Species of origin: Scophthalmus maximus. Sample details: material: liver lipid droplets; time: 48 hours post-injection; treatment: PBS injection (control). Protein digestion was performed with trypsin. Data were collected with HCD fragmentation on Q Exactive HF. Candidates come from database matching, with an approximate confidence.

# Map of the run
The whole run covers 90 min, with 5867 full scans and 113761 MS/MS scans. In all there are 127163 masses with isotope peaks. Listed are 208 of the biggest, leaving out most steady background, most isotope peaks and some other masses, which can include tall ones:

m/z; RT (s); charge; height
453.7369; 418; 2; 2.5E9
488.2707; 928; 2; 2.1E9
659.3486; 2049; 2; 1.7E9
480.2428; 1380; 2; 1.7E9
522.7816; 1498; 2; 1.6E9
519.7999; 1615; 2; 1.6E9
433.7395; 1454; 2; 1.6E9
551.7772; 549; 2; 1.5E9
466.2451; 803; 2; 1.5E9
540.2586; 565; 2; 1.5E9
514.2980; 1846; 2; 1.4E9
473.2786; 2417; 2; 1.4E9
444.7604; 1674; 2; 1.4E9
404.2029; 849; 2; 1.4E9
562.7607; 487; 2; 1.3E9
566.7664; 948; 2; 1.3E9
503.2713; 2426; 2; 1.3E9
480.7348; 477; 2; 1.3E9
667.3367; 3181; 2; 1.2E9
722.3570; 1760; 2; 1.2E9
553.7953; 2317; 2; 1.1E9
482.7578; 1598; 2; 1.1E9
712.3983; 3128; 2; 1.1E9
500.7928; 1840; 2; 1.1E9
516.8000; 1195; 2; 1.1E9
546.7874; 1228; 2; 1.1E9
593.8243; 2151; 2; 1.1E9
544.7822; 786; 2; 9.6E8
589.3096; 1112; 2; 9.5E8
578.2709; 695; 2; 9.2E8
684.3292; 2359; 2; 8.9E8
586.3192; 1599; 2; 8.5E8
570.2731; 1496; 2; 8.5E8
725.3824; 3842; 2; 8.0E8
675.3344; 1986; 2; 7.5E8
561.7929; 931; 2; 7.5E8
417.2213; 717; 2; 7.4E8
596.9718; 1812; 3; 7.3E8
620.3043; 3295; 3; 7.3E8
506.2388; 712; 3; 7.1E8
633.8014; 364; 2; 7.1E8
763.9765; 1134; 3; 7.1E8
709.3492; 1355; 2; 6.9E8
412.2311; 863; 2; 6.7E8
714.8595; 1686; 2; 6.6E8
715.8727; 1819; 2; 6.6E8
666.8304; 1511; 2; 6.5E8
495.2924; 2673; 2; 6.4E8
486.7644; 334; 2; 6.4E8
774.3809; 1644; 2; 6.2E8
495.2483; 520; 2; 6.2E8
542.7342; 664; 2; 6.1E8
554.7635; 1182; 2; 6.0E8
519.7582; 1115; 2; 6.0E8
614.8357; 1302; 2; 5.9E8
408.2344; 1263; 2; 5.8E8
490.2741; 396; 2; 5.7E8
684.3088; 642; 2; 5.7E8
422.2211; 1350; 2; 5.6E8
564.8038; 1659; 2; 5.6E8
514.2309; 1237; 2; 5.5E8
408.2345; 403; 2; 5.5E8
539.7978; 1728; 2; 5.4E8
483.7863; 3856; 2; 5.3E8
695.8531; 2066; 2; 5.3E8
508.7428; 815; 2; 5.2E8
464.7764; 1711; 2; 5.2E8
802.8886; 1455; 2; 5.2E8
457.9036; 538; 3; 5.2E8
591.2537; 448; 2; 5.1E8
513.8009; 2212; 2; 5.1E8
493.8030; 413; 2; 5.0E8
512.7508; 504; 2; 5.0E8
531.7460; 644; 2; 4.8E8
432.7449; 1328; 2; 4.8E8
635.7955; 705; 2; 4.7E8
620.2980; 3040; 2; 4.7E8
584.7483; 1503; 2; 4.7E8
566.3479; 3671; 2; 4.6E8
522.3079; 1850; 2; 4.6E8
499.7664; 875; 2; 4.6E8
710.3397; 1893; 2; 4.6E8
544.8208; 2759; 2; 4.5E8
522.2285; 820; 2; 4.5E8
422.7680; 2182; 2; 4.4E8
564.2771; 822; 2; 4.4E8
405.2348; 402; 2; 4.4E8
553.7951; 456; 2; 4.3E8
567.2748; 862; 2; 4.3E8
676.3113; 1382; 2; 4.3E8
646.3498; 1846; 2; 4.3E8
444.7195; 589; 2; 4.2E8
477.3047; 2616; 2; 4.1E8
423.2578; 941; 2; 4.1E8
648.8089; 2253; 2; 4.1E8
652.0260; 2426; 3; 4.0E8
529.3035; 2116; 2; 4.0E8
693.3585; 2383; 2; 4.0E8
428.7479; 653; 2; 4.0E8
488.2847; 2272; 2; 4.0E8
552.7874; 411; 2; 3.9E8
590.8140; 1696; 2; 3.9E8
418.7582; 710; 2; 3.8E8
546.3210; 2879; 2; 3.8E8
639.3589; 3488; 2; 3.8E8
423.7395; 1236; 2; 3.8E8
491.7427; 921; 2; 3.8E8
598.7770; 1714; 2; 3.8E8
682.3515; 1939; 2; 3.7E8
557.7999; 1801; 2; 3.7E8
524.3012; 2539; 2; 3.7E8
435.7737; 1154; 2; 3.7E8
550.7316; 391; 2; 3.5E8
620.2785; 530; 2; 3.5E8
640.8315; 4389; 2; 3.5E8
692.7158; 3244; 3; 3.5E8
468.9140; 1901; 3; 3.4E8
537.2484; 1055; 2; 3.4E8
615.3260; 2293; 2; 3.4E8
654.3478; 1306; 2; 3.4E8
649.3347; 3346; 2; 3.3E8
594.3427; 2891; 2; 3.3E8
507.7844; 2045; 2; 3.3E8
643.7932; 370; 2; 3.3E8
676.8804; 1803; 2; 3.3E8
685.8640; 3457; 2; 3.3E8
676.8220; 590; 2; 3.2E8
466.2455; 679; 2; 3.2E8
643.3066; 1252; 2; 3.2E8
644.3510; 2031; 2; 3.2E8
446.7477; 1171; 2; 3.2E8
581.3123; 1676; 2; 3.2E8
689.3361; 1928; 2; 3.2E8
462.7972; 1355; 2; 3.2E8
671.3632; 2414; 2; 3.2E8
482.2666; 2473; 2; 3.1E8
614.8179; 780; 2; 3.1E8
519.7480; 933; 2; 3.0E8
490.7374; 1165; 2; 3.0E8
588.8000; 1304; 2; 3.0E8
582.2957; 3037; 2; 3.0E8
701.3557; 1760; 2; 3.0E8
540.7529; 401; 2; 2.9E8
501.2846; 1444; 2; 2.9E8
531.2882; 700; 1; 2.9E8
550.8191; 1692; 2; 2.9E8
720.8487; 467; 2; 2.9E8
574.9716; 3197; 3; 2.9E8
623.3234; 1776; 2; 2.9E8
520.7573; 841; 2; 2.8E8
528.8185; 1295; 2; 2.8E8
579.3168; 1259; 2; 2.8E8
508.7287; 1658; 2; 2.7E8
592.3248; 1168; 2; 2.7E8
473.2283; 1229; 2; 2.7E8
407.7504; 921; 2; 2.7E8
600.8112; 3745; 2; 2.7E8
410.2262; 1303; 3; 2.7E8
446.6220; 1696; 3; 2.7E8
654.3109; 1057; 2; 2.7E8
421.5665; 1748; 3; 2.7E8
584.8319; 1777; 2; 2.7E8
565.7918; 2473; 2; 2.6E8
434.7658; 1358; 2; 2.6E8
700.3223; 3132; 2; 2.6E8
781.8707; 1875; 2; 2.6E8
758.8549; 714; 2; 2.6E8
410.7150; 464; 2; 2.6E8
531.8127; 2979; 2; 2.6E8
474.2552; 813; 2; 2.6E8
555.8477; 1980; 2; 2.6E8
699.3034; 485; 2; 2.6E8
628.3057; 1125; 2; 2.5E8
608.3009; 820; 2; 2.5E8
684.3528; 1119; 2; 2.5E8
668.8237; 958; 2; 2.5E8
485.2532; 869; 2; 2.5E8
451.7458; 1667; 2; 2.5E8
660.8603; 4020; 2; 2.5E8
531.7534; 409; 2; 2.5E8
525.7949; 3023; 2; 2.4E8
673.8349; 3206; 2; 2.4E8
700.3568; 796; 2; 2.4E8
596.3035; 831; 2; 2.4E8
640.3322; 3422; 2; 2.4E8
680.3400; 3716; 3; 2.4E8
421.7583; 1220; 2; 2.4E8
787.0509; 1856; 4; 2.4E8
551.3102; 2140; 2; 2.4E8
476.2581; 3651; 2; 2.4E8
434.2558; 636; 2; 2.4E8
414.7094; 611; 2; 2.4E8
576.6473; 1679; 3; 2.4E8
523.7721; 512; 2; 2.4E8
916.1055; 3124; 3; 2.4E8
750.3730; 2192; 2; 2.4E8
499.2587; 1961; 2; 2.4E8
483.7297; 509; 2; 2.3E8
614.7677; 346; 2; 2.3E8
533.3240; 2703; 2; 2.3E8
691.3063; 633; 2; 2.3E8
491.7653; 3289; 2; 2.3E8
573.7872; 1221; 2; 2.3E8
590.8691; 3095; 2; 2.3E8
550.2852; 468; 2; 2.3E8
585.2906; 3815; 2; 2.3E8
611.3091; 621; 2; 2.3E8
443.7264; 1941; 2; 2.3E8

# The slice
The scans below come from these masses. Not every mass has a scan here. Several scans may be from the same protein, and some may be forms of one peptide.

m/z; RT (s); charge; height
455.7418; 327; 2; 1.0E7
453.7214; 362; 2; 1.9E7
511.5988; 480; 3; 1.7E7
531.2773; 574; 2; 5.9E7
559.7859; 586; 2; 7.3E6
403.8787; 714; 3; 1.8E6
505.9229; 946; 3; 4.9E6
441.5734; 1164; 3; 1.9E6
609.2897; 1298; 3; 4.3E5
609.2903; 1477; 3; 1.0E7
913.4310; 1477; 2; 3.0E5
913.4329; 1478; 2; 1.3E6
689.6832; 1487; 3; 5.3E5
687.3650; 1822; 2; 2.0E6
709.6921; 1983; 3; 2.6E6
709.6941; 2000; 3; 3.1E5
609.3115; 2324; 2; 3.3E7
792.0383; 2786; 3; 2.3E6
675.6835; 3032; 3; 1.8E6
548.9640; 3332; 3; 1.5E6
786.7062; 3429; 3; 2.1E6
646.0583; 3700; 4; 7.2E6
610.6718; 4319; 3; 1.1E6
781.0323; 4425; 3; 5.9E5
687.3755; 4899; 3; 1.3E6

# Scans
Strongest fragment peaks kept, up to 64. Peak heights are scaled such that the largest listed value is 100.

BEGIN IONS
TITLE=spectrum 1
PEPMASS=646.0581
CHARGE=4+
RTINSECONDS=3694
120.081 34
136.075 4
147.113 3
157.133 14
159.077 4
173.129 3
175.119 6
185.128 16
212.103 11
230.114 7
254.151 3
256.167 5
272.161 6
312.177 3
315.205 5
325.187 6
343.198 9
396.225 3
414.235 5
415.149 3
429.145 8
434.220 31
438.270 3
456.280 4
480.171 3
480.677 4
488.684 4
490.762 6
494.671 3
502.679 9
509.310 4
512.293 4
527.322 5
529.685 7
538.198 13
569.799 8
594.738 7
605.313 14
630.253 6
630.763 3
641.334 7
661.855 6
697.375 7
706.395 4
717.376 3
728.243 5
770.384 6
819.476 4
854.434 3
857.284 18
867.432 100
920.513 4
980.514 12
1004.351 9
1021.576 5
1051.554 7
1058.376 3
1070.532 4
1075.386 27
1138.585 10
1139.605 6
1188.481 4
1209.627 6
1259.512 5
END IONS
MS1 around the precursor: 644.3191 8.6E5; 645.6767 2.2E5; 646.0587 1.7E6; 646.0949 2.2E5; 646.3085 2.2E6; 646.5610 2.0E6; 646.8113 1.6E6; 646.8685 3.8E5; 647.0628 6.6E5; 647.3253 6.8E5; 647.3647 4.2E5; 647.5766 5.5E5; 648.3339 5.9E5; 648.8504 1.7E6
Leading candidate: DSC[Carbamidomethyl]HNNEFALALASALPEESLHR - very high, 99%
Fragment matches:
120.08,imm(F)
157.13,internal AL-CO
175.12,y1+
185.13,internal AL
212.10,internal ASA-H2O
230.11,internal ASA
256.17,internal ALA
312.18,y2+
343.20,internal ALAS
429.15,b7++
434.22,y7++
490.76,y8++
502.68,b8++
512.29,y4+
529.69,b9-NH3++
538.20,b9++
569.80,y10++
594.74,b10++
605.31,y11++
630.25,b11++
641.33,y5+
661.86,y12++
697.38,y13++
728.24,b6+
770.38,y6+
857.28,b7+
867.43,y7+
980.51,y8+
1004.35,b8+
1051.55,y9+
1075.39,b9+
1138.59,y10+
1188.48,b10+
1209.63,y11+
1259.51,b11+
Likely interfering peptide: TGLTTLSM[Oxidation]ILAR/2 at m/z 646.87, with b2+ 159.08, b3+ 272.16, y6+ 706.40, y7+ 819.48, y9+ 1021.58

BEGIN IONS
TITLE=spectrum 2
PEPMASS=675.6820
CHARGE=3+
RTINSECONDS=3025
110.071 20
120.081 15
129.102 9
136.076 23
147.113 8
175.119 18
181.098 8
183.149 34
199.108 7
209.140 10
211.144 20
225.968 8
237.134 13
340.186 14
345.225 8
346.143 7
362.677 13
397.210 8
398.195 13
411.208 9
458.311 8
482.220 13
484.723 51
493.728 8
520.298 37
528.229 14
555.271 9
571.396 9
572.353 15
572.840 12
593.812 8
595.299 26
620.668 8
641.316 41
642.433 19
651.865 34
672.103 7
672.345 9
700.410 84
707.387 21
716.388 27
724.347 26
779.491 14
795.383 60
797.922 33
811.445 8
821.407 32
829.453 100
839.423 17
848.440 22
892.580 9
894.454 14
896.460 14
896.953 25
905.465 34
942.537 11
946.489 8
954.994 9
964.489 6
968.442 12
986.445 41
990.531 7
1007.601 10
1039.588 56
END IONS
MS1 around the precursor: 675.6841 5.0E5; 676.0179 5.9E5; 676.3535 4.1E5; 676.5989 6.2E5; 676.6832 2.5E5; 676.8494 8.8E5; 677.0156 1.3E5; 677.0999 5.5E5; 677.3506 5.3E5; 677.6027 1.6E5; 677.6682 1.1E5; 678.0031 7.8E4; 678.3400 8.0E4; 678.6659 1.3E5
Leading candidate: TPEAELPTM[Oxidation]PLEGAAQVVR - high, 95%
Fragment matches:
175.12,y1+
181.10,b2-H2O+
183.15,internal LP-CO
199.11,b2+
211.14,internal LP
340.19,internal ELP
346.14,internal PTM[Oxidation]
397.21,internal PLEG
520.30,y10++
528.23,b5+
572.35,y5+
593.81,y11++
641.32,b6+
700.41,y7+
811.45,y8-H2O+
821.41,b8-H2O+
829.45,y8+
839.42,b8+
905.47,y17-NH3++
942.54,y9+
968.44,b9-H2O+
986.45,b9+
1039.59,y10+
Likely interfering peptide: HVMNLEAVNTYEGTHDIHALILGR/4 at m/z 676.60, with b2+ 237.13, y3+ 345.23, y4+ 458.31, b4+ 482.22, y5+ 571.40, b5+ 595.30, y6+ 642.43, b6+ 724.35, y7+ 779.49, b7+ 795.38, b8+ 894.45, y9+ 1007.60

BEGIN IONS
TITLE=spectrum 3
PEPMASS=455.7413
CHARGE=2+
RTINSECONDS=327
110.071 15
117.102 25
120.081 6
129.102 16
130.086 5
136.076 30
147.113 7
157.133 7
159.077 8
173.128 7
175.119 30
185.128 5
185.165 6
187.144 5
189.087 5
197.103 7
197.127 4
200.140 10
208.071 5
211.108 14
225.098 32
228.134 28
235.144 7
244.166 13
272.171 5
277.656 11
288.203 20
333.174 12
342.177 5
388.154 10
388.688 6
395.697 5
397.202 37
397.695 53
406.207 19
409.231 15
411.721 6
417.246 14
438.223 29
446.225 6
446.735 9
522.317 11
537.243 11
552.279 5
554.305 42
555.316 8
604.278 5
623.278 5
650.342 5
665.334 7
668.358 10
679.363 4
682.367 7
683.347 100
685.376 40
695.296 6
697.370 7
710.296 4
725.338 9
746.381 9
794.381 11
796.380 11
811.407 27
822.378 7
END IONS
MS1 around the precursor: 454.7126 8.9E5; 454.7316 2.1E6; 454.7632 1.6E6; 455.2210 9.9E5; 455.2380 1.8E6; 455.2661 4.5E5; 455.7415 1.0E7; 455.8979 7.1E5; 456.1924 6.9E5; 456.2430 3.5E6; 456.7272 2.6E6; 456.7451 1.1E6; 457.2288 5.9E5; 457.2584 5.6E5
Leading candidate: VQEHELR - very high, 99%
Fragment matches:
110.07,imm(H)
175.12,y1+
200.14,a2+
211.11,b2-NH3+
228.13,b2+
277.66,y4++
288.20,y2+
333.17,y5-H2O++
342.18,y5++
397.20,y6-H2O++
397.70,y6-NH3++
406.21,y6++
417.25,y3+
446.74,parent-H2O++
554.31,y4+
623.28,b5+
665.33,y5-H2O+
683.35,y5+
794.38,y6-NH3+
811.41,y6+

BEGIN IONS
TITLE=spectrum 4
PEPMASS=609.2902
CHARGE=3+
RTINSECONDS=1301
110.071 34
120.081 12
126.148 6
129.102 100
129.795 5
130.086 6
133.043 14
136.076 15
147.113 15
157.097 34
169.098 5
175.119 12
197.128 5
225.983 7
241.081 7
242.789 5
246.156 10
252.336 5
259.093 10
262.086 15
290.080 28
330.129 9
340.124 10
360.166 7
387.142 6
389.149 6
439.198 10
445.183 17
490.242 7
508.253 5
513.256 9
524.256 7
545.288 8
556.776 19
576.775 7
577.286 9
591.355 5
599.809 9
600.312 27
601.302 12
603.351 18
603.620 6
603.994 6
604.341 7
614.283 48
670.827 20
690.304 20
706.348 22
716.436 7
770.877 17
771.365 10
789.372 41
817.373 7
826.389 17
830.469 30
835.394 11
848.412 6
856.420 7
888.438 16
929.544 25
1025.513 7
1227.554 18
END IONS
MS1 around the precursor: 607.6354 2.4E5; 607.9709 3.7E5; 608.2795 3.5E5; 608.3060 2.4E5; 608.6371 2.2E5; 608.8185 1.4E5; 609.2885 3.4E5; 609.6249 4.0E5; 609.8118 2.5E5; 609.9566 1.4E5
Leading candidate: GVEEAIDSHVVAEDEAR - very high, 99%
Fragment matches:
110.07,imm(H)
129.10,a2+
157.10,b2+
175.12,y1+
241.08,internal EE-H2O
246.16,y2+
259.09,internal EE
330.13,internal EEA
340.12,internal DSH
439.20,internal DSHV
513.26,y9++
556.78,y10++
603.62,parent-NH3+++
614.28,y11++
670.83,y12++
690.30,y6+
706.35,y13++
770.88,y14++
771.37,y7-H2O+
789.37,y7+
817.37,b16-H2O++
826.39,b16++
835.39,y15++
888.44,y8+
1025.51,y9+
1227.55,y11+
Likely interfering peptide: C[Carbamidomethyl]EVNINGATLK/2 at m/z 609.81, with y1+ 147.11, b2+ 290.08, b3+ 389.15, y6+ 603.35, y7+ 716.44, y8+ 830.47, y9+ 929.54

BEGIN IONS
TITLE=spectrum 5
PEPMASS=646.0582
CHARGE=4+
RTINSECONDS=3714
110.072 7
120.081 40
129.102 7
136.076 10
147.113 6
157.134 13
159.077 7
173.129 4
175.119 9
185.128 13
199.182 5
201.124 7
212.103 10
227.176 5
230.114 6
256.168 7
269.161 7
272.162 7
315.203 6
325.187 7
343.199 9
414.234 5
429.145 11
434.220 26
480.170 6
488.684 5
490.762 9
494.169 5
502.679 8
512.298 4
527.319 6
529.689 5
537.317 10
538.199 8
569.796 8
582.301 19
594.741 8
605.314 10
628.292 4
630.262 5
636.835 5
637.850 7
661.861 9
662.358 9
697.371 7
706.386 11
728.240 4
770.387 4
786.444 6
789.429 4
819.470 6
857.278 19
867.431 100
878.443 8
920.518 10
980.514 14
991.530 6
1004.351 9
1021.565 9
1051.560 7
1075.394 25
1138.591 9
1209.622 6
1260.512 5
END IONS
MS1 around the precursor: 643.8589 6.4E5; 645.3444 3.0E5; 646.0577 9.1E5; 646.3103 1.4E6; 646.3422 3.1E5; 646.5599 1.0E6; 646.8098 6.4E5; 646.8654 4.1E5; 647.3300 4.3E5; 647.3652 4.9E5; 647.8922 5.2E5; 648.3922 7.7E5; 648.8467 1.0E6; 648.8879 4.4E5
The same precursor as scan 1 and at about the same time. The peaks in common include that scan's y8++, y9+, y10+, y10++, y11+, y11++, y12++ and y13++.
Leading candidate: DSC[Carbamidomethyl]HNNEFALALASALPEESLHR - very high, 99%
Fragment matches:
110.07,imm(H)
120.08,imm(F)
157.13,internal AL-CO
173.13,internal SL-CO
175.12,y1+
185.13,internal AL
201.12,internal SL
212.10,internal ASA-H2O
230.11,internal ASA
256.17,internal ALA
343.20,internal ALAS
429.15,b7++
434.22,y7++
490.76,y8++
494.17,b8-NH3++
502.68,b8++
512.30,y4+
529.69,b9-NH3++
538.20,b9++
569.80,y10++
594.74,b10++
605.31,y11++
630.26,b11++
661.86,y12++
662.36,y12++ iso1
697.37,y13++
728.24,b6+
770.39,y6+
789.43,y15++
857.28,b7+
867.43,y7+
980.51,y8+
1004.35,b8+
1051.56,y9+
1075.39,b9+
1138.59,y10+
1209.62,y11+
Likely interfering peptide: TGLTTLSM[Oxidation]ILAR/2 at m/z 646.87, with b2+ 159.08, b3+ 272.16, y7+ 819.47, y8+ 920.52, y9+ 1021.57

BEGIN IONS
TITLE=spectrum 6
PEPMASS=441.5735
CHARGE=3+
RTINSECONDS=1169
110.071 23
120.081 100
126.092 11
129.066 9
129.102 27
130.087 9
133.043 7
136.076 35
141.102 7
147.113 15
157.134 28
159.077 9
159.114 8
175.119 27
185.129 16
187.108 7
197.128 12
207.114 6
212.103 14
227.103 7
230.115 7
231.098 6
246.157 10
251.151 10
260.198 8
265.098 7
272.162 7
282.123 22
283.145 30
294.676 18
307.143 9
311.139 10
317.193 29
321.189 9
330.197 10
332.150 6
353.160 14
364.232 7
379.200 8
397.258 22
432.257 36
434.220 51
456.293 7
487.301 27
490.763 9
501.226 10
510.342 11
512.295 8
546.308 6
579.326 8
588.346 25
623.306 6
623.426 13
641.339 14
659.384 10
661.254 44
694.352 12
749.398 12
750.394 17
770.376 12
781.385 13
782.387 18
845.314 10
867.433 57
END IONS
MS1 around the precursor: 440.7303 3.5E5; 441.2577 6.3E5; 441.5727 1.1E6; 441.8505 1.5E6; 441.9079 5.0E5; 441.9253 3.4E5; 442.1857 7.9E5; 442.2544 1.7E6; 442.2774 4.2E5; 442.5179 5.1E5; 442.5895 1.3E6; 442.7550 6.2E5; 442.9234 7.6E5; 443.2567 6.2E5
Relative to scan 1, this peptide measures about 1258.50 Da lighter. The peaks in common include scan 1's y1+, y4+, y5+, y6+, y7+, y7++ and y8++.
Leading candidate: LASALPEESLHR - very high, 99%
Fragment matches:
110.07,imm(H)
157.13,a2+
175.12,y1+
185.13,b2+
212.10,internal ASA-H2O
230.12,internal ASA
272.16,b3+
434.22,y7++
490.76,y8++
512.30,y4+
641.34,y5+
770.38,y6+
867.43,y7+

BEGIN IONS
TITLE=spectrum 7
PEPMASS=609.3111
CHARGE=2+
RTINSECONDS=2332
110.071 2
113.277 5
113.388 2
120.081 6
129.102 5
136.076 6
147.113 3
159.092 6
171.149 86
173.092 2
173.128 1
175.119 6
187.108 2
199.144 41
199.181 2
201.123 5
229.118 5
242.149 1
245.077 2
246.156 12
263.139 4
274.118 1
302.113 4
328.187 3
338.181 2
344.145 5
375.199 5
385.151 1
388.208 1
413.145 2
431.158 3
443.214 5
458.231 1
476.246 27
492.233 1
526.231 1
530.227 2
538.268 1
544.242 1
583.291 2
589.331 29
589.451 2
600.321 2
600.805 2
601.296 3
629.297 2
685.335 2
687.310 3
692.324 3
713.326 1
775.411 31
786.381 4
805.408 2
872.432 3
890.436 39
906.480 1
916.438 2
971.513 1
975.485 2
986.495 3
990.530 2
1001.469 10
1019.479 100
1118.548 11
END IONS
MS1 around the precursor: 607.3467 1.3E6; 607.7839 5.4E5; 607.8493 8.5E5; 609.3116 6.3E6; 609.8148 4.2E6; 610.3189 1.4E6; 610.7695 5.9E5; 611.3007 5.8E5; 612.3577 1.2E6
Leading candidate: VVEDWLTEAR - very high, 99%
Fragment matches:
159.09,imm(W)
171.15,a2+
175.12,y1+
199.14,b2+
201.12,internal VE-CO
229.12,internal VE
245.08,internal ED
246.16,y2+
274.12,internal DW-CO
302.11,internal DW
328.19,b3+
344.15,internal VED
375.20,y3+
388.21,y6++
413.15,internal EDW-H2O
431.16,internal EDW
443.21,b4+
458.23,y4-H2O+
476.25,y4+
530.23,internal VEDW
544.24,internal EDWL
589.33,y5+
601.30,a5+
629.30,b5+
775.41,y6+
872.43,y7-H2O+
890.44,y7+
1001.47,y8-H2O+
1019.48,y8+
1118.55,y9+

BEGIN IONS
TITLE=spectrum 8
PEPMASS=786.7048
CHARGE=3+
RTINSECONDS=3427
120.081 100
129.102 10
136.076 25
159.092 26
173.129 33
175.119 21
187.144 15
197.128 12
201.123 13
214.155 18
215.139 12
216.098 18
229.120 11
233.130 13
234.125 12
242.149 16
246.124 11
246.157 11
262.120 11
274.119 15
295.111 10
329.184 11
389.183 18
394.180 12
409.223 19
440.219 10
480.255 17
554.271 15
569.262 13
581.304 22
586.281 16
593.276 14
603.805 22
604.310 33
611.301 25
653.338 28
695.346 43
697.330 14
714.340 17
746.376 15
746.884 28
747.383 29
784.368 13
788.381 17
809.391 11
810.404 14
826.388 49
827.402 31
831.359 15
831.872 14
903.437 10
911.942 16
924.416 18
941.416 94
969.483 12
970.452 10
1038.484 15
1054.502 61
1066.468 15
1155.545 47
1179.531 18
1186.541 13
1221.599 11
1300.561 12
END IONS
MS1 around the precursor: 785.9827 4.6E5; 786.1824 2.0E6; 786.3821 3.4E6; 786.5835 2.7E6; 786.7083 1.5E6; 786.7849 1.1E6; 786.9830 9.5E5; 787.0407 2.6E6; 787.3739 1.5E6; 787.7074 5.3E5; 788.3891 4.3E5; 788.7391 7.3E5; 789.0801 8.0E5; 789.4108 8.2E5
Leading candidate: QLSQEQLDNFTLDMNTAYAR - very high, 99%
Fragment matches:
120.08,imm(F)
136.08,imm(Y)
173.13,internal LS-CO
175.12,y1+
187.14,internal TL-CO
197.13,internal TL-H2O
201.12,internal LS
214.16,a2+
215.14,internal TL
216.10,internal SQ
229.12,internal LD
234.13,internal NF-CO
242.15,b2+
246.16,y2+
262.12,internal NF
329.18,b3+
409.22,y3+
440.22,b4-NH3+
480.26,y4+
569.26,b5-NH3+
581.30,y5+
586.28,b5+
695.35,y6+
714.34,b6+
810.40,b7-NH3+
826.39,y7+
941.42,y8+
1038.48,b9-H2O+
1054.50,y9+
1155.55,y10+
1186.54,b10-NH3+

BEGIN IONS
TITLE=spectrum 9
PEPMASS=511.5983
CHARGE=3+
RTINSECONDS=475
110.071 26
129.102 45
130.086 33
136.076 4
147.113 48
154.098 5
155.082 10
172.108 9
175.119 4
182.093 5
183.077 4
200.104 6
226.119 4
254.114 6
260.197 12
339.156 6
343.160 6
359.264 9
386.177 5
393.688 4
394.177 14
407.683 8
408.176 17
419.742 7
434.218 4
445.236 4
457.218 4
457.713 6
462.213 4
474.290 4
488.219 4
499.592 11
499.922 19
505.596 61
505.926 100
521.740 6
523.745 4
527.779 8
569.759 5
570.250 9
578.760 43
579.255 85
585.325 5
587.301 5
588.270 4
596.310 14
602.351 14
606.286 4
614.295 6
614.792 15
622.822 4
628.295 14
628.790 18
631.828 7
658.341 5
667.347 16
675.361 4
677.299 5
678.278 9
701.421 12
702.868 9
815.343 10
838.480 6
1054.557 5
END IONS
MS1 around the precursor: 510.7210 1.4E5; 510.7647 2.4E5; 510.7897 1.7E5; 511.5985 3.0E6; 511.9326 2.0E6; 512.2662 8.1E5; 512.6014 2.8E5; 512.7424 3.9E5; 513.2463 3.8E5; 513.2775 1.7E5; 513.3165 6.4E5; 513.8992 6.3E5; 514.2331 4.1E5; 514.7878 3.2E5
Leading candidate: QAAAHTDHVQDVLK - very high, 99%
Fragment matches:
110.07,imm(H)
129.10,y1-H2O+
130.09,y1-NH3+
147.11,y1+
172.11,a2+
182.09,b2-H2O+
183.08,b2-NH3+
200.10,b2+
254.11,b3-NH3+
260.20,y2+
339.16,b7-H2O++
343.16,internal VQD
359.26,y3+
407.68,b8-H2O++
408.18,b8-NH3++
419.74,y7++
445.24,y12+++
457.22,b9-H2O++
457.71,b9-NH3++
462.21,b5-NH3+
474.29,y4+
505.60,parent-H2O+++
505.93,parent-NH3+++
521.74,b10-NH3++
527.78,y9++
578.76,b11-H2O++
579.26,b11-NH3++
585.33,y5-NH3+
587.30,y10-H2O++
596.31,y10++
602.35,y5+
622.82,y11-H2O++
628.30,b12-H2O++
628.79,b12-NH3++
631.83,y11++
658.34,y12-H2O++
667.35,y12++
677.30,b7-H2O+
678.28,b7-NH3+
701.42,y6+
702.87,y13++
815.34,b8-NH3+
838.48,y7+
1054.56,y9+

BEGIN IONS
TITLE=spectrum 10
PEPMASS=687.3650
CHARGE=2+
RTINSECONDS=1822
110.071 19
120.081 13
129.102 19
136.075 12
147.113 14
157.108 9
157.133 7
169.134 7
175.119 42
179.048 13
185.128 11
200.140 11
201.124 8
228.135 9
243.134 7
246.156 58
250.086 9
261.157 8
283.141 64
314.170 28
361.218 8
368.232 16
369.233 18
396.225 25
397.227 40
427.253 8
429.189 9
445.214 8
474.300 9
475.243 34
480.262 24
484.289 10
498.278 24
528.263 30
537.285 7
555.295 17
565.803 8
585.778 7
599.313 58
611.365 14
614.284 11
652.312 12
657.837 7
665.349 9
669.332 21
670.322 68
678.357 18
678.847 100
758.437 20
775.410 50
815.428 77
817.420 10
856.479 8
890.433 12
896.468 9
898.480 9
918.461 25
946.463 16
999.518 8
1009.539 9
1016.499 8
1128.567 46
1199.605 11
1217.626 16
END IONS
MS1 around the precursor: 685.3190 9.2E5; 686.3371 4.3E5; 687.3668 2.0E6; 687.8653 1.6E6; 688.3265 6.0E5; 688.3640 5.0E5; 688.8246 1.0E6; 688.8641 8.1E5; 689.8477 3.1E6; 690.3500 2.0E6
Against scan 7, the neutral mass is about 156.11 Da heavier. The peaks in common include that scan's y1+, y2+, y6+ and y7+. Shifted by that mass: that scan's b3+ to 484.29 (b4+ here), b4+ to 599.31 (b5+ here).
Leading candidate: RVVEDWLTEAR - very high, 99%
Fragment matches:
157.11,y1-H2O+
175.12,y1+
246.16,y2+
484.29,b4+
599.31,b5+
678.36,parent-H2O++
678.85,parent-NH3++
775.41,y6+
890.43,y7+
898.48,b7+
999.52,b8+
1128.57,b9+
1199.61,b10+
1217.63,y10+

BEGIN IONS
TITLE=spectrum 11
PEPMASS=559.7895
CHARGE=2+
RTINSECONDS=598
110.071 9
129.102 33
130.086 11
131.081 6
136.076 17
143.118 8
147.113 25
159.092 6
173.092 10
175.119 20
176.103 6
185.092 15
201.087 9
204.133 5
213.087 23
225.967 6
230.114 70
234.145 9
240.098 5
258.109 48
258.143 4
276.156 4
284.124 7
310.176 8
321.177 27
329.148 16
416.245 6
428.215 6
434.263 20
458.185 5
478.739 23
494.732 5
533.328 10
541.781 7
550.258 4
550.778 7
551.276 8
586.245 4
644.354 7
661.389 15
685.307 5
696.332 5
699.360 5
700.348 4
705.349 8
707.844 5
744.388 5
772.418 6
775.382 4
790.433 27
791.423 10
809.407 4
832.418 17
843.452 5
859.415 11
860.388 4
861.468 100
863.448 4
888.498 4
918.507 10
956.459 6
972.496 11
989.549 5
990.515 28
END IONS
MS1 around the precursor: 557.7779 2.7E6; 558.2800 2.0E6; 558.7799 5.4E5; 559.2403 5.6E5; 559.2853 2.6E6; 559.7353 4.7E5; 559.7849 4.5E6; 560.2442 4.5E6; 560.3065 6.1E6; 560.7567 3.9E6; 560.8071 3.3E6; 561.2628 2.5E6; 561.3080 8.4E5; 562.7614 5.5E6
Leading candidate: [Carbamidomethyl]-AEAEQVLSSK - high, 85%
Fragment matches:
129.10,y1-H2O+
130.09,y1-NH3+
147.11,y1+
173.09,internal EA-CO
201.09,internal EA
230.11,a2+
234.15,y2+
240.10,b2-H2O+
258.11,b2+
321.18,y3+
329.15,b3+
416.25,y4-H2O+
428.22,internal AEQV
434.26,y4+
458.19,b4+
533.33,y5+
550.78,parent-H2O++
551.28,parent-NH3++
586.25,b5+
644.35,y6-NH3+
661.39,y6+
685.31,b6+
772.42,y7-H2O+
790.43,y7+
843.45,y8-H2O+
861.47,y8+
972.50,y9-H2O+
990.52,y9+

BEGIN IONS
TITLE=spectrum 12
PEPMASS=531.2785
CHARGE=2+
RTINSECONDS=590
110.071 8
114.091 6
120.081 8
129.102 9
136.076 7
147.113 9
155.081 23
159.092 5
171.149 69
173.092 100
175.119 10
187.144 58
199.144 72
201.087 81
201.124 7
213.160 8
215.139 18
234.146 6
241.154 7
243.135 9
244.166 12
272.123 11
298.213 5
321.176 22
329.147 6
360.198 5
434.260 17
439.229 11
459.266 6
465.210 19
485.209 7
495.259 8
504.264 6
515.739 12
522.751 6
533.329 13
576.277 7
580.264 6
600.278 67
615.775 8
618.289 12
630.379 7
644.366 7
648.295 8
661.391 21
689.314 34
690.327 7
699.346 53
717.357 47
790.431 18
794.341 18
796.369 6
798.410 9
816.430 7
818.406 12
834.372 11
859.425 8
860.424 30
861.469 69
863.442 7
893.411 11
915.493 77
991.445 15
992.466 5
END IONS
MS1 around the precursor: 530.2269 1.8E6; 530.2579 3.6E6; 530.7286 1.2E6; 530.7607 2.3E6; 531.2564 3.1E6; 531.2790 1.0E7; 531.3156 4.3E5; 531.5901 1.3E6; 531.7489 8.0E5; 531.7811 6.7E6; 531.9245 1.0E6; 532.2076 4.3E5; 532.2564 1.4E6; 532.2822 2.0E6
Compared with scan 11, the neutral mass is about 57.02 Da lighter. The peaks in common include scan 11's y1+, y2+, y3+, y4+, y5+, y6+, y7+ and y8+. Shifted by that mass: that scan's b2+ to 201.09, b3+ to 272.12.
Leading candidate: AEAEQVLSSK - very high, 99%
Fragment matches:
129.10,y1-H2O+
147.11,y1+
173.09,a2+
201.09,b2+
234.15,y2+
272.12,b3+
321.18,y3+
329.15,internal AEQ
434.26,y4+
533.33,y5+
644.37,y6-NH3+
661.39,y6+
790.43,y7+
861.47,y8+
Likely interfering peptide: TIFAEHVSDEC[Carbamidomethyl]KR/3 at m/z 531.26, with y1+ 175.12, b2+ 215.14, b6+ 699.35, y6+ 794.34, b7+ 798.41, y7+ 893.41

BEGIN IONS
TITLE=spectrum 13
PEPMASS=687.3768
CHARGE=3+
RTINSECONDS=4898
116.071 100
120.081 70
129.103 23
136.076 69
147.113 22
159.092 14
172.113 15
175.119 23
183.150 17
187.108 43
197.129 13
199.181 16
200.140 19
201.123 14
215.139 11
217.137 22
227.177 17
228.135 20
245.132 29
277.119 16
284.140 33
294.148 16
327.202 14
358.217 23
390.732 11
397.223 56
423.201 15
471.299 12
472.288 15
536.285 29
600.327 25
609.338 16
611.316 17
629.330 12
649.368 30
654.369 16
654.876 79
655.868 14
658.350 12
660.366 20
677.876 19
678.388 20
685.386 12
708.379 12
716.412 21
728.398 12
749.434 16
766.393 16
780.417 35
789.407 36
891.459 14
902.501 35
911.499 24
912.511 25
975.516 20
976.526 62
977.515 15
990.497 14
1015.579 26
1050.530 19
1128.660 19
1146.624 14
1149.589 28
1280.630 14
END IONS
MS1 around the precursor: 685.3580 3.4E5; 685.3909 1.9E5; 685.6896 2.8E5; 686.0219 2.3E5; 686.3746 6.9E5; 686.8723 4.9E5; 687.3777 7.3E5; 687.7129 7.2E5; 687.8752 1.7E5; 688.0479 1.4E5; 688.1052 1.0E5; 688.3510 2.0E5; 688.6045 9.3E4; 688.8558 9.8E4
Leading candidate: QVVSLLSAYANAVGLGTTQAP - high, 85%; else VQVSLLSAYANAVGLGTTQAP - very low, 5%
These differ by one swap of neighbours.
Fragment matches, assuming the first:
116.07,y1+
136.08,imm(Y)
187.11,y2+
200.14,a2+
228.14,b2+
327.20,b3+
1146.62,b11+
Likely interfering peptide: LMLLLEVISGER/2 at m/z 686.90, with y1+ 175.12, b2+ 245.13, b3+ 358.22, b4+ 471.30, y6+ 660.37, y8+ 902.50, y9+ 1015.58, y10+ 1128.66

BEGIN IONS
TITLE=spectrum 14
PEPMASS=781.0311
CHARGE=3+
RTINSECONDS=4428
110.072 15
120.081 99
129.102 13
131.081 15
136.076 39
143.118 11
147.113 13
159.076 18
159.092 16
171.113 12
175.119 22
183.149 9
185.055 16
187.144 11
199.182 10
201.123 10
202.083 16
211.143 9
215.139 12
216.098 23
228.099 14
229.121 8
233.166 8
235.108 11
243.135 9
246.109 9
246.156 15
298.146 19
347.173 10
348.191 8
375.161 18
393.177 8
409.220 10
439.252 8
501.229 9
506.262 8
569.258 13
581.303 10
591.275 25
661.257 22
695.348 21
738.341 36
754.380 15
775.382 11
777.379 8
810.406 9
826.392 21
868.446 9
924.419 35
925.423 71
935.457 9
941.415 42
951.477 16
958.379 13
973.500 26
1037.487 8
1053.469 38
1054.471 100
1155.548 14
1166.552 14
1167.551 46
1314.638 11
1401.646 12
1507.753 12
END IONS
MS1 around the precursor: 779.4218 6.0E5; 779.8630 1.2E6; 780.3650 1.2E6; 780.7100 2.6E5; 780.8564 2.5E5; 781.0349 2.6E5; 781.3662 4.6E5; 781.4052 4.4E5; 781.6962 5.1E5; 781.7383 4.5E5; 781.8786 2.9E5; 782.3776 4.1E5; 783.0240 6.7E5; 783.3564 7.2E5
Compared with scan 8, this peptide measures about 17.02 Da lighter. Recurring here: scan 8's y1+, y2+, y3+, y5+, y6+, y7+, y8+ and y10+. Shifted by that mass: that scan's b5+ to 569.26.
Leading candidate: [Gln->pyro-Glu]-QLSQEQLDNFTLDMNTAYAR - very high, 99%
Fragment matches:
120.08,imm(F)
136.08,imm(Y)
175.12,y1+
246.16,y2+
409.22,y3+
569.26,b5+
581.30,y5+
695.35,y6+
810.41,b7+
826.39,y7+
925.42,b8+
941.42,y8+
1155.55,y10+

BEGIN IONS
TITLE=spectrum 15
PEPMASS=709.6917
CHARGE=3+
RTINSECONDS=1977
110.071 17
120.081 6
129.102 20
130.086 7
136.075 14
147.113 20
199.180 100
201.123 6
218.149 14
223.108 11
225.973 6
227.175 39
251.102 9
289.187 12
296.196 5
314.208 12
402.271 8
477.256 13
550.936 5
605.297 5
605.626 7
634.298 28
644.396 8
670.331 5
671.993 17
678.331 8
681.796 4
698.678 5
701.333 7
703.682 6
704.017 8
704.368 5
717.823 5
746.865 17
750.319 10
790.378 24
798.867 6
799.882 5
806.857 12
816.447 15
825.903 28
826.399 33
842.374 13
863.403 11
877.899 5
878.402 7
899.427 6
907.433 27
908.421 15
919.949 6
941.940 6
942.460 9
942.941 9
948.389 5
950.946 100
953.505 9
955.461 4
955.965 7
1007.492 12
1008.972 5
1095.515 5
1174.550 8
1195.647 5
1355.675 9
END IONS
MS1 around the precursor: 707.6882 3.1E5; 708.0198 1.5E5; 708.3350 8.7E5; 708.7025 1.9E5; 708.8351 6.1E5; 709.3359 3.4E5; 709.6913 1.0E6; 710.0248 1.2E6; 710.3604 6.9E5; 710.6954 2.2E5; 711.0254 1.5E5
Leading candidate: LLSYASHC[Carbamidomethyl]LEHGDLELAAK - very high, 99%
Fragment matches:
110.07,imm(H)
129.10,y1-H2O+
130.09,y1-NH3+
136.08,imm(Y)
147.11,y1+
199.18,a2+
201.12,y2-NH3+
218.15,y2+
223.11,internal SY-CO
227.18,b2+
251.10,internal SY
289.19,y3+
296.20,b3-H2O+
314.21,b3+
402.27,y4+
477.26,y9++
634.30,y17+++
644.40,y6+
671.99,y18+++
678.33,y12++
703.68,parent-H2O+++
704.02,parent-NH3+++
746.87,y13++
790.38,y14++
798.87,b14++
816.45,y8+
825.90,y15++
826.40,y15++ iso1
863.40,b15++
907.43,y16++
919.95,b16++
941.94,y17-H2O++
950.95,y17++
953.51,y9+
955.46,b17++
955.97,b17++ iso1
1007.49,y18++
1174.55,b10+
1195.65,y11+
1355.68,y12+

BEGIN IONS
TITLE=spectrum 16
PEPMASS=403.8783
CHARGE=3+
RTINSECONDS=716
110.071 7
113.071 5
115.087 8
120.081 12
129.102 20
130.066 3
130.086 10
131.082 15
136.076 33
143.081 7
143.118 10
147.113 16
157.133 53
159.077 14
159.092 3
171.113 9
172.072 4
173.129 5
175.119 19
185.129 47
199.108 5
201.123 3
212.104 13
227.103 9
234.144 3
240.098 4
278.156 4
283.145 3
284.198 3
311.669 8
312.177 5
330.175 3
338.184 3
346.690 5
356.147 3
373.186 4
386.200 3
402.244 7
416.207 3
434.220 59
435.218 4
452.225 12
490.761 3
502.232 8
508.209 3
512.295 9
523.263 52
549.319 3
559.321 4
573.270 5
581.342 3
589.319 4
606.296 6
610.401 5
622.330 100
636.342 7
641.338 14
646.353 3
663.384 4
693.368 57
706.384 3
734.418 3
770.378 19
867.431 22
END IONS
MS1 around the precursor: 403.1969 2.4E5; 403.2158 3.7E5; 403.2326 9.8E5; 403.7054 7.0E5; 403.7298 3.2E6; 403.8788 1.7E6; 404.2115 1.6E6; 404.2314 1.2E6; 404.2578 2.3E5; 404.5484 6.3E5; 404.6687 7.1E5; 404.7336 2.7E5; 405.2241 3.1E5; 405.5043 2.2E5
Compared with scan 6, this peptide measures about 113.09 Da lighter. Recurring here: scan 6's y1+, y4+, y5+, y6+, y7+, y7++ and y8++. Shifted by that mass: that scan's b3+ to 159.08 (b2+ here).
Leading candidate: ASALPEESLHR - very high, 99%
Fragment matches:
110.07,imm(H)
131.08,a2+
159.08,b2+
175.12,y1+
212.10,b3-H2O+
312.18,y2+
338.18,internal SLH
356.15,internal PEE
434.22,y7++
490.76,y8++
512.30,y4+
641.34,y5+
770.38,y6+
867.43,y7+

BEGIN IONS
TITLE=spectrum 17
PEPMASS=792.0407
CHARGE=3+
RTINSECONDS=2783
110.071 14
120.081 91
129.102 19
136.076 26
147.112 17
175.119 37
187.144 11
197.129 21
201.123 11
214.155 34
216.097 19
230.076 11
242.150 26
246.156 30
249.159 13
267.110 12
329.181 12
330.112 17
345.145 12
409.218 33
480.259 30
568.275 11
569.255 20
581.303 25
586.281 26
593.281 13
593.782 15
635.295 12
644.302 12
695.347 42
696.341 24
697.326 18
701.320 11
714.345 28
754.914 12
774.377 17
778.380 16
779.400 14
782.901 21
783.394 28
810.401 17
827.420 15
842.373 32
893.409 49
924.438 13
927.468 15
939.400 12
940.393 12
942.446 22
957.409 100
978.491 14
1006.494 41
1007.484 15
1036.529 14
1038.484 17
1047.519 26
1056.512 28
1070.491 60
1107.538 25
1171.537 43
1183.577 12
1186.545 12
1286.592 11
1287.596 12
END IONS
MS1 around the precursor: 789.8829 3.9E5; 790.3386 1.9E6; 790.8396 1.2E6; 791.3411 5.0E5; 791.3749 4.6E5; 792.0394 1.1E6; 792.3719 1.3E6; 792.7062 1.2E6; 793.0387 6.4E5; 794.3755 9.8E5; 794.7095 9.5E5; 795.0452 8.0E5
Relative to scan 8, this peptide measures about 16.01 Da heavier. The peaks in common include that scan's b5+, b6+, y1+, y2+, y3+, y4+, y5+ and y6+. Moved by the same mass: that scan's y8+ to 957.41, y9+ to 1070.49, y10+ to 1171.54.
Leading candidate: QLSQEQLDNFTLDM[Oxidation]NTAYAR - very high, 99%
Fragment matches:
120.08,imm(F)
136.08,imm(Y)
175.12,y1+
201.12,internal LS
214.16,a2+
216.10,internal SQ
230.08,internal DN
242.15,b2+
246.16,y2+
329.18,b3+
409.22,y3+
480.26,y4+
568.28,b5-H2O+
569.26,b5-NH3+
581.30,y5+
586.28,b5+
695.35,y6+
714.35,b6+
778.38,y7-CH4SO+
810.40,b7-NH3+
827.42,b7+
842.37,y7+
893.41,y8-CH4SO+
924.44,b8-H2O+
939.40,y8-H2O+
940.39,y8-NH3+
942.45,b8+
957.41,y8+
1006.49,y9-CH4SO+
1038.48,b9-H2O+
1070.49,y9+
1107.54,y10-CH4SO+
1171.54,y10+
1186.55,b10-NH3+
1286.59,b11-H2O+
1287.60,b11-NH3+

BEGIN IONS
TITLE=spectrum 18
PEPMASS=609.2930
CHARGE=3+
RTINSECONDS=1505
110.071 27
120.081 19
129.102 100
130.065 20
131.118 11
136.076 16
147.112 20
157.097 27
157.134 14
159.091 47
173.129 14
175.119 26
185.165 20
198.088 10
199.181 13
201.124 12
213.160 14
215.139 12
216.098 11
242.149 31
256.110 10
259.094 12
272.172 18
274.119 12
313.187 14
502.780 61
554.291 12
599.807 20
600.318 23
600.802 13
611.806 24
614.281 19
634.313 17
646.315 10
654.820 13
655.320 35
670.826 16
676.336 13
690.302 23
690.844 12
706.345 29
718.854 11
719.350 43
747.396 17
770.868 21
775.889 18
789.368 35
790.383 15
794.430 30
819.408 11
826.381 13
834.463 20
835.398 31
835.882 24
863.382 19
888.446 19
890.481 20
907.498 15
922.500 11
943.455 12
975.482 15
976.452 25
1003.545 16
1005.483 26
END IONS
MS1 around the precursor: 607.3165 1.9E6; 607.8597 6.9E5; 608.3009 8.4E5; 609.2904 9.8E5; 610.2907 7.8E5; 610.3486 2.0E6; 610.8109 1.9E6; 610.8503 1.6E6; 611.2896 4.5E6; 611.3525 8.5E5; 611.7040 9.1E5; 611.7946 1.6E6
Same precursor as scan 4, but 3 min later. The peaks in common include that scan's y6+, y7+, y8+, y11++, y12++, y13++, y14++ and y15++.
Leading candidate: GVEEAIDSHVVAEDEAR - very high, 99%
Fragment matches:
110.07,imm(H)
129.10,a2+
157.10,b2+
175.12,y1+
614.28,y11++
670.83,y12++
690.30,y6+
706.35,y13++
770.87,y14++
789.37,y7+
826.38,b16++
835.40,y15++
888.45,y8+

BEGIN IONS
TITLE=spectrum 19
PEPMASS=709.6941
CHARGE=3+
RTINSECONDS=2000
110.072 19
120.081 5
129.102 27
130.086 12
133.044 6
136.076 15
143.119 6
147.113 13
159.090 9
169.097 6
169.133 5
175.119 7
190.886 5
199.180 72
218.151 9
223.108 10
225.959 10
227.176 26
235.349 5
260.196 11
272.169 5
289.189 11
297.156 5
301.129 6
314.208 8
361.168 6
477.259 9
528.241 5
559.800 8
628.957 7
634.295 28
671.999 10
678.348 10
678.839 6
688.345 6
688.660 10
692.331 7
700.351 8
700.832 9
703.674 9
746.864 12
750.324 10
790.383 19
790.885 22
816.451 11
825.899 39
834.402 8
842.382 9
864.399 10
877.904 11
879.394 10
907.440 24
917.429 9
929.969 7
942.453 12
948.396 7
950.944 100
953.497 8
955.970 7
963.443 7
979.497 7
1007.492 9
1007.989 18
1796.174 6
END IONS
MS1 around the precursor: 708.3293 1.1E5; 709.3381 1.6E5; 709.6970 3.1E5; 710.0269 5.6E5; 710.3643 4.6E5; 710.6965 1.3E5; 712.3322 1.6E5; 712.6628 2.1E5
Same precursor as scan 15 and at about the same time. Recurring here: scan 15's y9++, y13++, y14++, y15++, y16++, y17++, y18++ and y18+++.
Leading candidate: LLSYASHC[Carbamidomethyl]LEHGDLELAAK - high, 90%
Fragment matches:
110.07,imm(H)
129.10,y1-H2O+
130.09,y1-NH3+
133.04,imm(C(cam))
136.08,imm(Y)
147.11,y1+
199.18,a2+
218.15,y2+
227.18,b2+
289.19,y3+
314.21,b3+
477.26,y9++
672.00,y18+++
678.35,y12++
746.86,y13++
790.38,y14++
790.89,y14++ iso1
816.45,y8+
825.90,y15++
907.44,y16++
950.94,y17++
953.50,y9+
1007.49,y18++
1007.99,y18++ iso1

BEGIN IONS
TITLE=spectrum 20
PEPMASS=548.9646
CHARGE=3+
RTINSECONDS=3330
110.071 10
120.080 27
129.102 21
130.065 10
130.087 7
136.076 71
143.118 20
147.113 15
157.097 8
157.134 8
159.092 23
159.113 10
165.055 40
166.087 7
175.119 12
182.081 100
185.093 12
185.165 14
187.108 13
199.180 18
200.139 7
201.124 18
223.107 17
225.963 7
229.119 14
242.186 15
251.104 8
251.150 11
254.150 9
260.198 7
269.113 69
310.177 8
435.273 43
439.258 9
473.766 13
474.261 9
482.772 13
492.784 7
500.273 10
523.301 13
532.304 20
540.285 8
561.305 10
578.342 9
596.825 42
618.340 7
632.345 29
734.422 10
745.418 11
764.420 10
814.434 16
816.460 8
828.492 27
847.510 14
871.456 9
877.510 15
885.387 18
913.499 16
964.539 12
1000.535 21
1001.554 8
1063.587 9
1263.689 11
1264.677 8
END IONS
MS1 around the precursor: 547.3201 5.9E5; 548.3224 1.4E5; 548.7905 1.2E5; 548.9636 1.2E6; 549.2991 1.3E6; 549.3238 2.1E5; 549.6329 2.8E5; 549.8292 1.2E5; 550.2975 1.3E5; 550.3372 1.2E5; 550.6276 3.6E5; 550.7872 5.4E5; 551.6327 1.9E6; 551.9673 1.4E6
Leading candidate: KAHQLWLSVEALSY - very high, 99%
Fragment matches:
110.07,imm(H)
136.08,imm(Y)
159.09,imm(W)
159.11,internal SV-CO
182.08,y1+
187.11,internal SV
200.14,b2+
201.12,internal LS
229.12,internal VE
251.10,y2-H2O+
269.11,y2+
439.26,b7++
473.77,b8-H2O++
474.26,b8-NH3++
482.77,b8++
523.30,b9-H2O++
532.30,b9++
578.34,b5+
596.83,b10++
632.35,b11++
764.42,b6+
877.51,b7+
964.54,b8+
1263.69,b11+

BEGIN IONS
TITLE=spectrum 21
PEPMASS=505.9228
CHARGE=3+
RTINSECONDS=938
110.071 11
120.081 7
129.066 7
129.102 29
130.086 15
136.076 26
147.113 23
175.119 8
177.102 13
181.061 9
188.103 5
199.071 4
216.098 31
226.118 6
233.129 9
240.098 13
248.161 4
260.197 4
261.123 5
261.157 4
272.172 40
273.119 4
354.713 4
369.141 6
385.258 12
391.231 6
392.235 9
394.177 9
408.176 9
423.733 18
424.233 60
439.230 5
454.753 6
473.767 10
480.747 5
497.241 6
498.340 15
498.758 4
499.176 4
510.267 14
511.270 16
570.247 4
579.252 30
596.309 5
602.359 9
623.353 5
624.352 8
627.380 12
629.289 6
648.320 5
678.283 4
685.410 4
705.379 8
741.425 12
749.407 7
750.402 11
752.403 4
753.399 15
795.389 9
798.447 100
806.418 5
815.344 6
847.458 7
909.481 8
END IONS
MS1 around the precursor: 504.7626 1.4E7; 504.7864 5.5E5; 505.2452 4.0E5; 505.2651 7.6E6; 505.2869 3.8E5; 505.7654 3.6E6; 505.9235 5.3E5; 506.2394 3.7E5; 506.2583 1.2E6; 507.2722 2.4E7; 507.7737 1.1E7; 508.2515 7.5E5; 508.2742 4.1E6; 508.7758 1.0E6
Compared with scan 9, the neutral mass is about 17.03 Da lighter. The peaks in common include that scan's y1+, y2+ and y10++.
Leading candidate: [Gln->pyro-Glu]-QAAAHTDHVQDVLK - very high, 99%
Fragment matches:
110.07,imm(H)
129.10,y1-H2O+
130.09,y1-NH3+
147.11,y1+
226.12,a3+
260.20,y2+
408.18,b8++
570.25,b11-H2O++
579.25,b11++
596.31,y10++
678.28,b7+
815.34,b8+

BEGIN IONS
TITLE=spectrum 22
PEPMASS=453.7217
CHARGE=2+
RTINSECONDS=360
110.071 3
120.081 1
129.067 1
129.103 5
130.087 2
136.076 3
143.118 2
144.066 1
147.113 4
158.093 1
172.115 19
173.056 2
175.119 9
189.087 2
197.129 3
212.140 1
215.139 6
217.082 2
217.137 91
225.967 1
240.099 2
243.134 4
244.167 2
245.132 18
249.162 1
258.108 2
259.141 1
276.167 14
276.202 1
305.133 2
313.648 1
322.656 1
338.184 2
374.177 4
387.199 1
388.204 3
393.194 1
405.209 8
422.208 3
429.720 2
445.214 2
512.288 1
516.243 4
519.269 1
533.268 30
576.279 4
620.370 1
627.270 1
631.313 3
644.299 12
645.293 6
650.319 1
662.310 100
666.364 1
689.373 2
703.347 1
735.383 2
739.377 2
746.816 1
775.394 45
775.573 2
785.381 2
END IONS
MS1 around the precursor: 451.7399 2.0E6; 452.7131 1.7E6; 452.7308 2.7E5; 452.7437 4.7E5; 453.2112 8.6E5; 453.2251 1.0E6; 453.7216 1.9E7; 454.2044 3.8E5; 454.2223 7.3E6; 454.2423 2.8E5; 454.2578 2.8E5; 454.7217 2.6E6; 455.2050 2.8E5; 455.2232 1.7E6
Leading candidate: MLEQETR - very high, 99%
Fragment matches:
158.09,y1-NH3+
175.12,y1+
215.14,internal LE-CO
217.14,a2+
240.10,internal EQ-H2O
243.13,internal LE
245.13,b2+
258.11,internal EQ
259.14,y2-NH3+
276.17,y2+
322.66,y5-H2O++
374.18,b3+
387.20,y3-H2O+
388.20,y6++
405.21,y3+
516.24,y4-NH3+
533.27,y4+
644.30,y5-H2O+
662.31,y5+
775.39,y6+

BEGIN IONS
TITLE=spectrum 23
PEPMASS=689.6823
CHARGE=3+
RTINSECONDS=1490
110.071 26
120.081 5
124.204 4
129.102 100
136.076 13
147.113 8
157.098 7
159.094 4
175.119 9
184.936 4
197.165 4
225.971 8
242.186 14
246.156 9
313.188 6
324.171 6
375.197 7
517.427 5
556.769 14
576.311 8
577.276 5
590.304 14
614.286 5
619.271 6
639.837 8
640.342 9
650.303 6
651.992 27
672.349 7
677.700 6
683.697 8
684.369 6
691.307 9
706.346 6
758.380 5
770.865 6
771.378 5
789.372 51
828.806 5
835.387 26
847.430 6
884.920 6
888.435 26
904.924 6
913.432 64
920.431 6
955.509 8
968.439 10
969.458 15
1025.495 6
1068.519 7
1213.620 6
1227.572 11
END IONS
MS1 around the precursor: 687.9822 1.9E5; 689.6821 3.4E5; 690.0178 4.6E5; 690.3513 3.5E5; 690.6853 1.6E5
Against scan 18, the neutral mass is about 241.17 Da heavier. Shared peaks include scan 18's y1+, y7+, y8+, y11++, y13++, y14++ and y15++.
Leading candidate: LKGVEEAIDSHVVAEDEAR - very high, 99%
Fragment matches:
110.07,imm(H)
129.10,internal GV-CO
157.10,internal GV
175.12,y1+
242.19,b2+
246.16,y2+
375.20,y3+
556.77,y10++
590.30,b11++
614.29,y11++
619.27,y5+
639.84,b12++
640.34,b12++ iso1
651.99,y18+++
706.35,y13++
770.87,y14++
789.37,y7+
835.39,y15++
884.92,y16++
888.44,y8+
904.92,y17-NH3++
913.43,y17++
955.51,b9+
1025.50,y9+
1227.57,y11+

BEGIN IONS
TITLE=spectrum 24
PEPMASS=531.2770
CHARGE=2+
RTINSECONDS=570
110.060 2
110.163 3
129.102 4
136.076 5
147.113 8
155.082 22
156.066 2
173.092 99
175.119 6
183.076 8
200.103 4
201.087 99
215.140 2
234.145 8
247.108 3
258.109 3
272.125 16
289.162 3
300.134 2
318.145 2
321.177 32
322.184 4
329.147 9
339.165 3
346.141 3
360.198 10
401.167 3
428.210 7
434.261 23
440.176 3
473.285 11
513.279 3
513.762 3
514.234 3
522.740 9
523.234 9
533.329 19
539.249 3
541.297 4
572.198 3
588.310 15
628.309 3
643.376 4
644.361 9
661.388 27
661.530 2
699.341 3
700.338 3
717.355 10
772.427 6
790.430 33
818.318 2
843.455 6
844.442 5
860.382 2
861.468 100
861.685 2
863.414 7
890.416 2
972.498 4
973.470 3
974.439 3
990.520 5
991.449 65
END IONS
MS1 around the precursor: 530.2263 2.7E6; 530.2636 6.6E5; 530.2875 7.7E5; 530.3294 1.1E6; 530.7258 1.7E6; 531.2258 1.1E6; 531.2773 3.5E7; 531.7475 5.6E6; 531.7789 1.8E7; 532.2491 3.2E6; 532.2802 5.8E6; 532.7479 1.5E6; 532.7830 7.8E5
Same precursor as scan 12 and at about the same time. Shared peaks include scan 12's y1+, y2+, y3+, y4+, y5+, y6+, y7+ and y8+.
Leading candidate: AEAEQVLSSK - very high, 99%
Fragment matches:
129.10,y1-H2O+
147.11,y1+
173.09,a2+
183.08,b2-H2O+
201.09,b2+
234.15,y2+
258.11,internal EQ
272.13,b3+
321.18,y3+
329.15,internal AEQ
401.17,b4+
434.26,y4+
533.33,y5+
643.38,y6-H2O+
644.36,y6-NH3+
661.39,y6+
772.43,y7-H2O+
790.43,y7+
843.46,y8-H2O+
844.44,y8-NH3+
861.47,y8+
972.50,y9-H2O+

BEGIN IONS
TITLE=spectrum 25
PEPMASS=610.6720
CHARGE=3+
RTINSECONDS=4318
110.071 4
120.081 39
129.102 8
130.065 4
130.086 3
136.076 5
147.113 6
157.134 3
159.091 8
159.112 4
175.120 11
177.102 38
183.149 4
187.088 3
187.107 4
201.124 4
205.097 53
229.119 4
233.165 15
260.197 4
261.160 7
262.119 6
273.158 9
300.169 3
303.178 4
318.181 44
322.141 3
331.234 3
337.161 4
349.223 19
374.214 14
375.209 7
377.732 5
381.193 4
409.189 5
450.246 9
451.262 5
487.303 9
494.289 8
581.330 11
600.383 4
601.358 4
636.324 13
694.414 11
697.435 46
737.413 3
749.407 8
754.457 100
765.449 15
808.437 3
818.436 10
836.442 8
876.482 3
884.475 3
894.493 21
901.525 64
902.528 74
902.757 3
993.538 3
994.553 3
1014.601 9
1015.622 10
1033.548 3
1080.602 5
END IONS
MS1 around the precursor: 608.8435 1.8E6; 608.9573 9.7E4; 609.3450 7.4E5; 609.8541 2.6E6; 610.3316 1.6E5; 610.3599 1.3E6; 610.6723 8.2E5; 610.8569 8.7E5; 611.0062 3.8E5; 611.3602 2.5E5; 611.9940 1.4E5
Leading candidate: AHQLWLSVEALSYALK isolated at M+1 - very high, 99%
Fragment matches:
110.07,imm(H)
129.10,y1-H2O+
130.09,y1-NH3+
136.08,imm(Y)
147.11,y1+
159.09,imm(W)
260.20,y2+
322.14,internal SYA
331.23,y3+
337.16,b3+
375.21,b6++
450.25,b4+
581.33,y5+
636.32,b5+
694.41,y6+
749.41,b6+
765.45,y7+
818.44,b7-H2O+
836.44,b7+
876.48,y8-H2O+
894.49,y8+
1080.60,y10+

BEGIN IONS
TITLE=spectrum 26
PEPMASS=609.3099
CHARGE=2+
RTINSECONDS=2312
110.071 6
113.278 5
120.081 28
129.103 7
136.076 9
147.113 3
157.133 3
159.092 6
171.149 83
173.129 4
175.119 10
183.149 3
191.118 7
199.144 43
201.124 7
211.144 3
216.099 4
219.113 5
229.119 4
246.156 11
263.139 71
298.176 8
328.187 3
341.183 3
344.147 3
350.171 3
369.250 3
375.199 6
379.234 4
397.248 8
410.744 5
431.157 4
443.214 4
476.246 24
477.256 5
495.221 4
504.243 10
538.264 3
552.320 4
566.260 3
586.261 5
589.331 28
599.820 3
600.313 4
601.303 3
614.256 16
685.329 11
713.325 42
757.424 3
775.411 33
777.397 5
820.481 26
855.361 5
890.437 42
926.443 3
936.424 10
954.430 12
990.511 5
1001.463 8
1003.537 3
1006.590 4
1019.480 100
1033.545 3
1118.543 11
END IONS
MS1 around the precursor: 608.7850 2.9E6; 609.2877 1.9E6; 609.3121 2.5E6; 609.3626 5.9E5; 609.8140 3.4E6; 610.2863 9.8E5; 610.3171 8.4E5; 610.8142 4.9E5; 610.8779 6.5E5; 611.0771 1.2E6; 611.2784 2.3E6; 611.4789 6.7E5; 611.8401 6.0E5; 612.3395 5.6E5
Same precursor as scan 7 and at about the same time. Recurring here: that scan's y2+, y3+, y4+, y5+, y6+, y7+, y8+ and y9+.
Leading candidate: VVEDWLTEAR - very high, 99%
Fragment matches:
159.09,imm(W)
171.15,a2+
175.12,y1+
199.14,b2+
201.12,internal VE-CO
229.12,internal VE
246.16,y2+
328.19,b3+
344.15,internal VED
375.20,y3+
431.16,internal EDW
443.21,b4+
476.25,y4+
589.33,y5+
600.31,parent-H2O++
775.41,y6+
890.44,y7+
1001.46,y8-H2O+
1019.48,y8+
1118.54,y9+

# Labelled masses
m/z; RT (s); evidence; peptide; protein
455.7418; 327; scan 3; VQEHELR; immt
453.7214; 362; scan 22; MLEQETR; immt
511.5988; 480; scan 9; QAAAHTDHVQDVLK; immt
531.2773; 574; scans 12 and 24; AEAEQVLSSK; immt
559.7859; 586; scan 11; [Carbamidomethyl]-AEAEQVLSSK; immt
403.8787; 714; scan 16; ASALPEESLHR; immt
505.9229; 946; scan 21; [Gln->pyro-Glu]-QAAAHTDHVQDVLK; immt
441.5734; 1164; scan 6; LASALPEESLHR; immt
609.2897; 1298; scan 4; GVEEAIDSHVVAEDEAR; immt
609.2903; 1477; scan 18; GVEEAIDSHVVAEDEAR; immt
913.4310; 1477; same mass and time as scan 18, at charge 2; GVEEAIDSHVVAEDEAR; immt
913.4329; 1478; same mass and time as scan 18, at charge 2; GVEEAIDSHVVAEDEAR; immt
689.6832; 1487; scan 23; LKGVEEAIDSHVVAEDEAR; immt
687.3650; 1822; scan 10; RVVEDWLTEAR; immt
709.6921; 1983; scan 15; LLSYASHC[Carbamidomethyl]LEHGDLELAAK; immt
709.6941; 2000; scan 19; LLSYASHC[Carbamidomethyl]LEHGDLELAAK; immt
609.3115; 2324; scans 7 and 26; VVEDWLTEAR; immt
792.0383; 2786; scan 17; QLSQEQLDNFTLDM[Oxidation]NTAYAR; immt
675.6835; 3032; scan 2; TPEAELPTM[Oxidation]PLEGAAQVVR; immt
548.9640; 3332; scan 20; KAHQLWLSVEALSY; immt
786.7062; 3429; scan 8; QLSQEQLDNFTLDMNTAYAR; immt
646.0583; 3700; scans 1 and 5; DSC[Carbamidomethyl]HNNEFALALASALPEESLHR; immt
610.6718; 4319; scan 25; AHQLWLSVEALSYALK isolated at M+1; immt
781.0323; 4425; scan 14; [Gln->pyro-Glu]-QLSQEQLDNFTLDMNTAYAR; immt
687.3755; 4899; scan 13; QVVSLLSAYANAVGLGTTQAP; immt

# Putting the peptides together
- Scans 1, 2, 3, 4, 5, 6, 7, 8, 9, 10, 11, 12, 13, 14, 15, 16, 17, 18, 19, 20, 21, 22, 23, 24, 25 and 26: 17 peptides of MICOS complex subunit MIC60 (immt, A0A2U9C7P0). These scans cover residues 493-530, 533-630, 697-715, 726-736 and 743-763 of its 763 residues.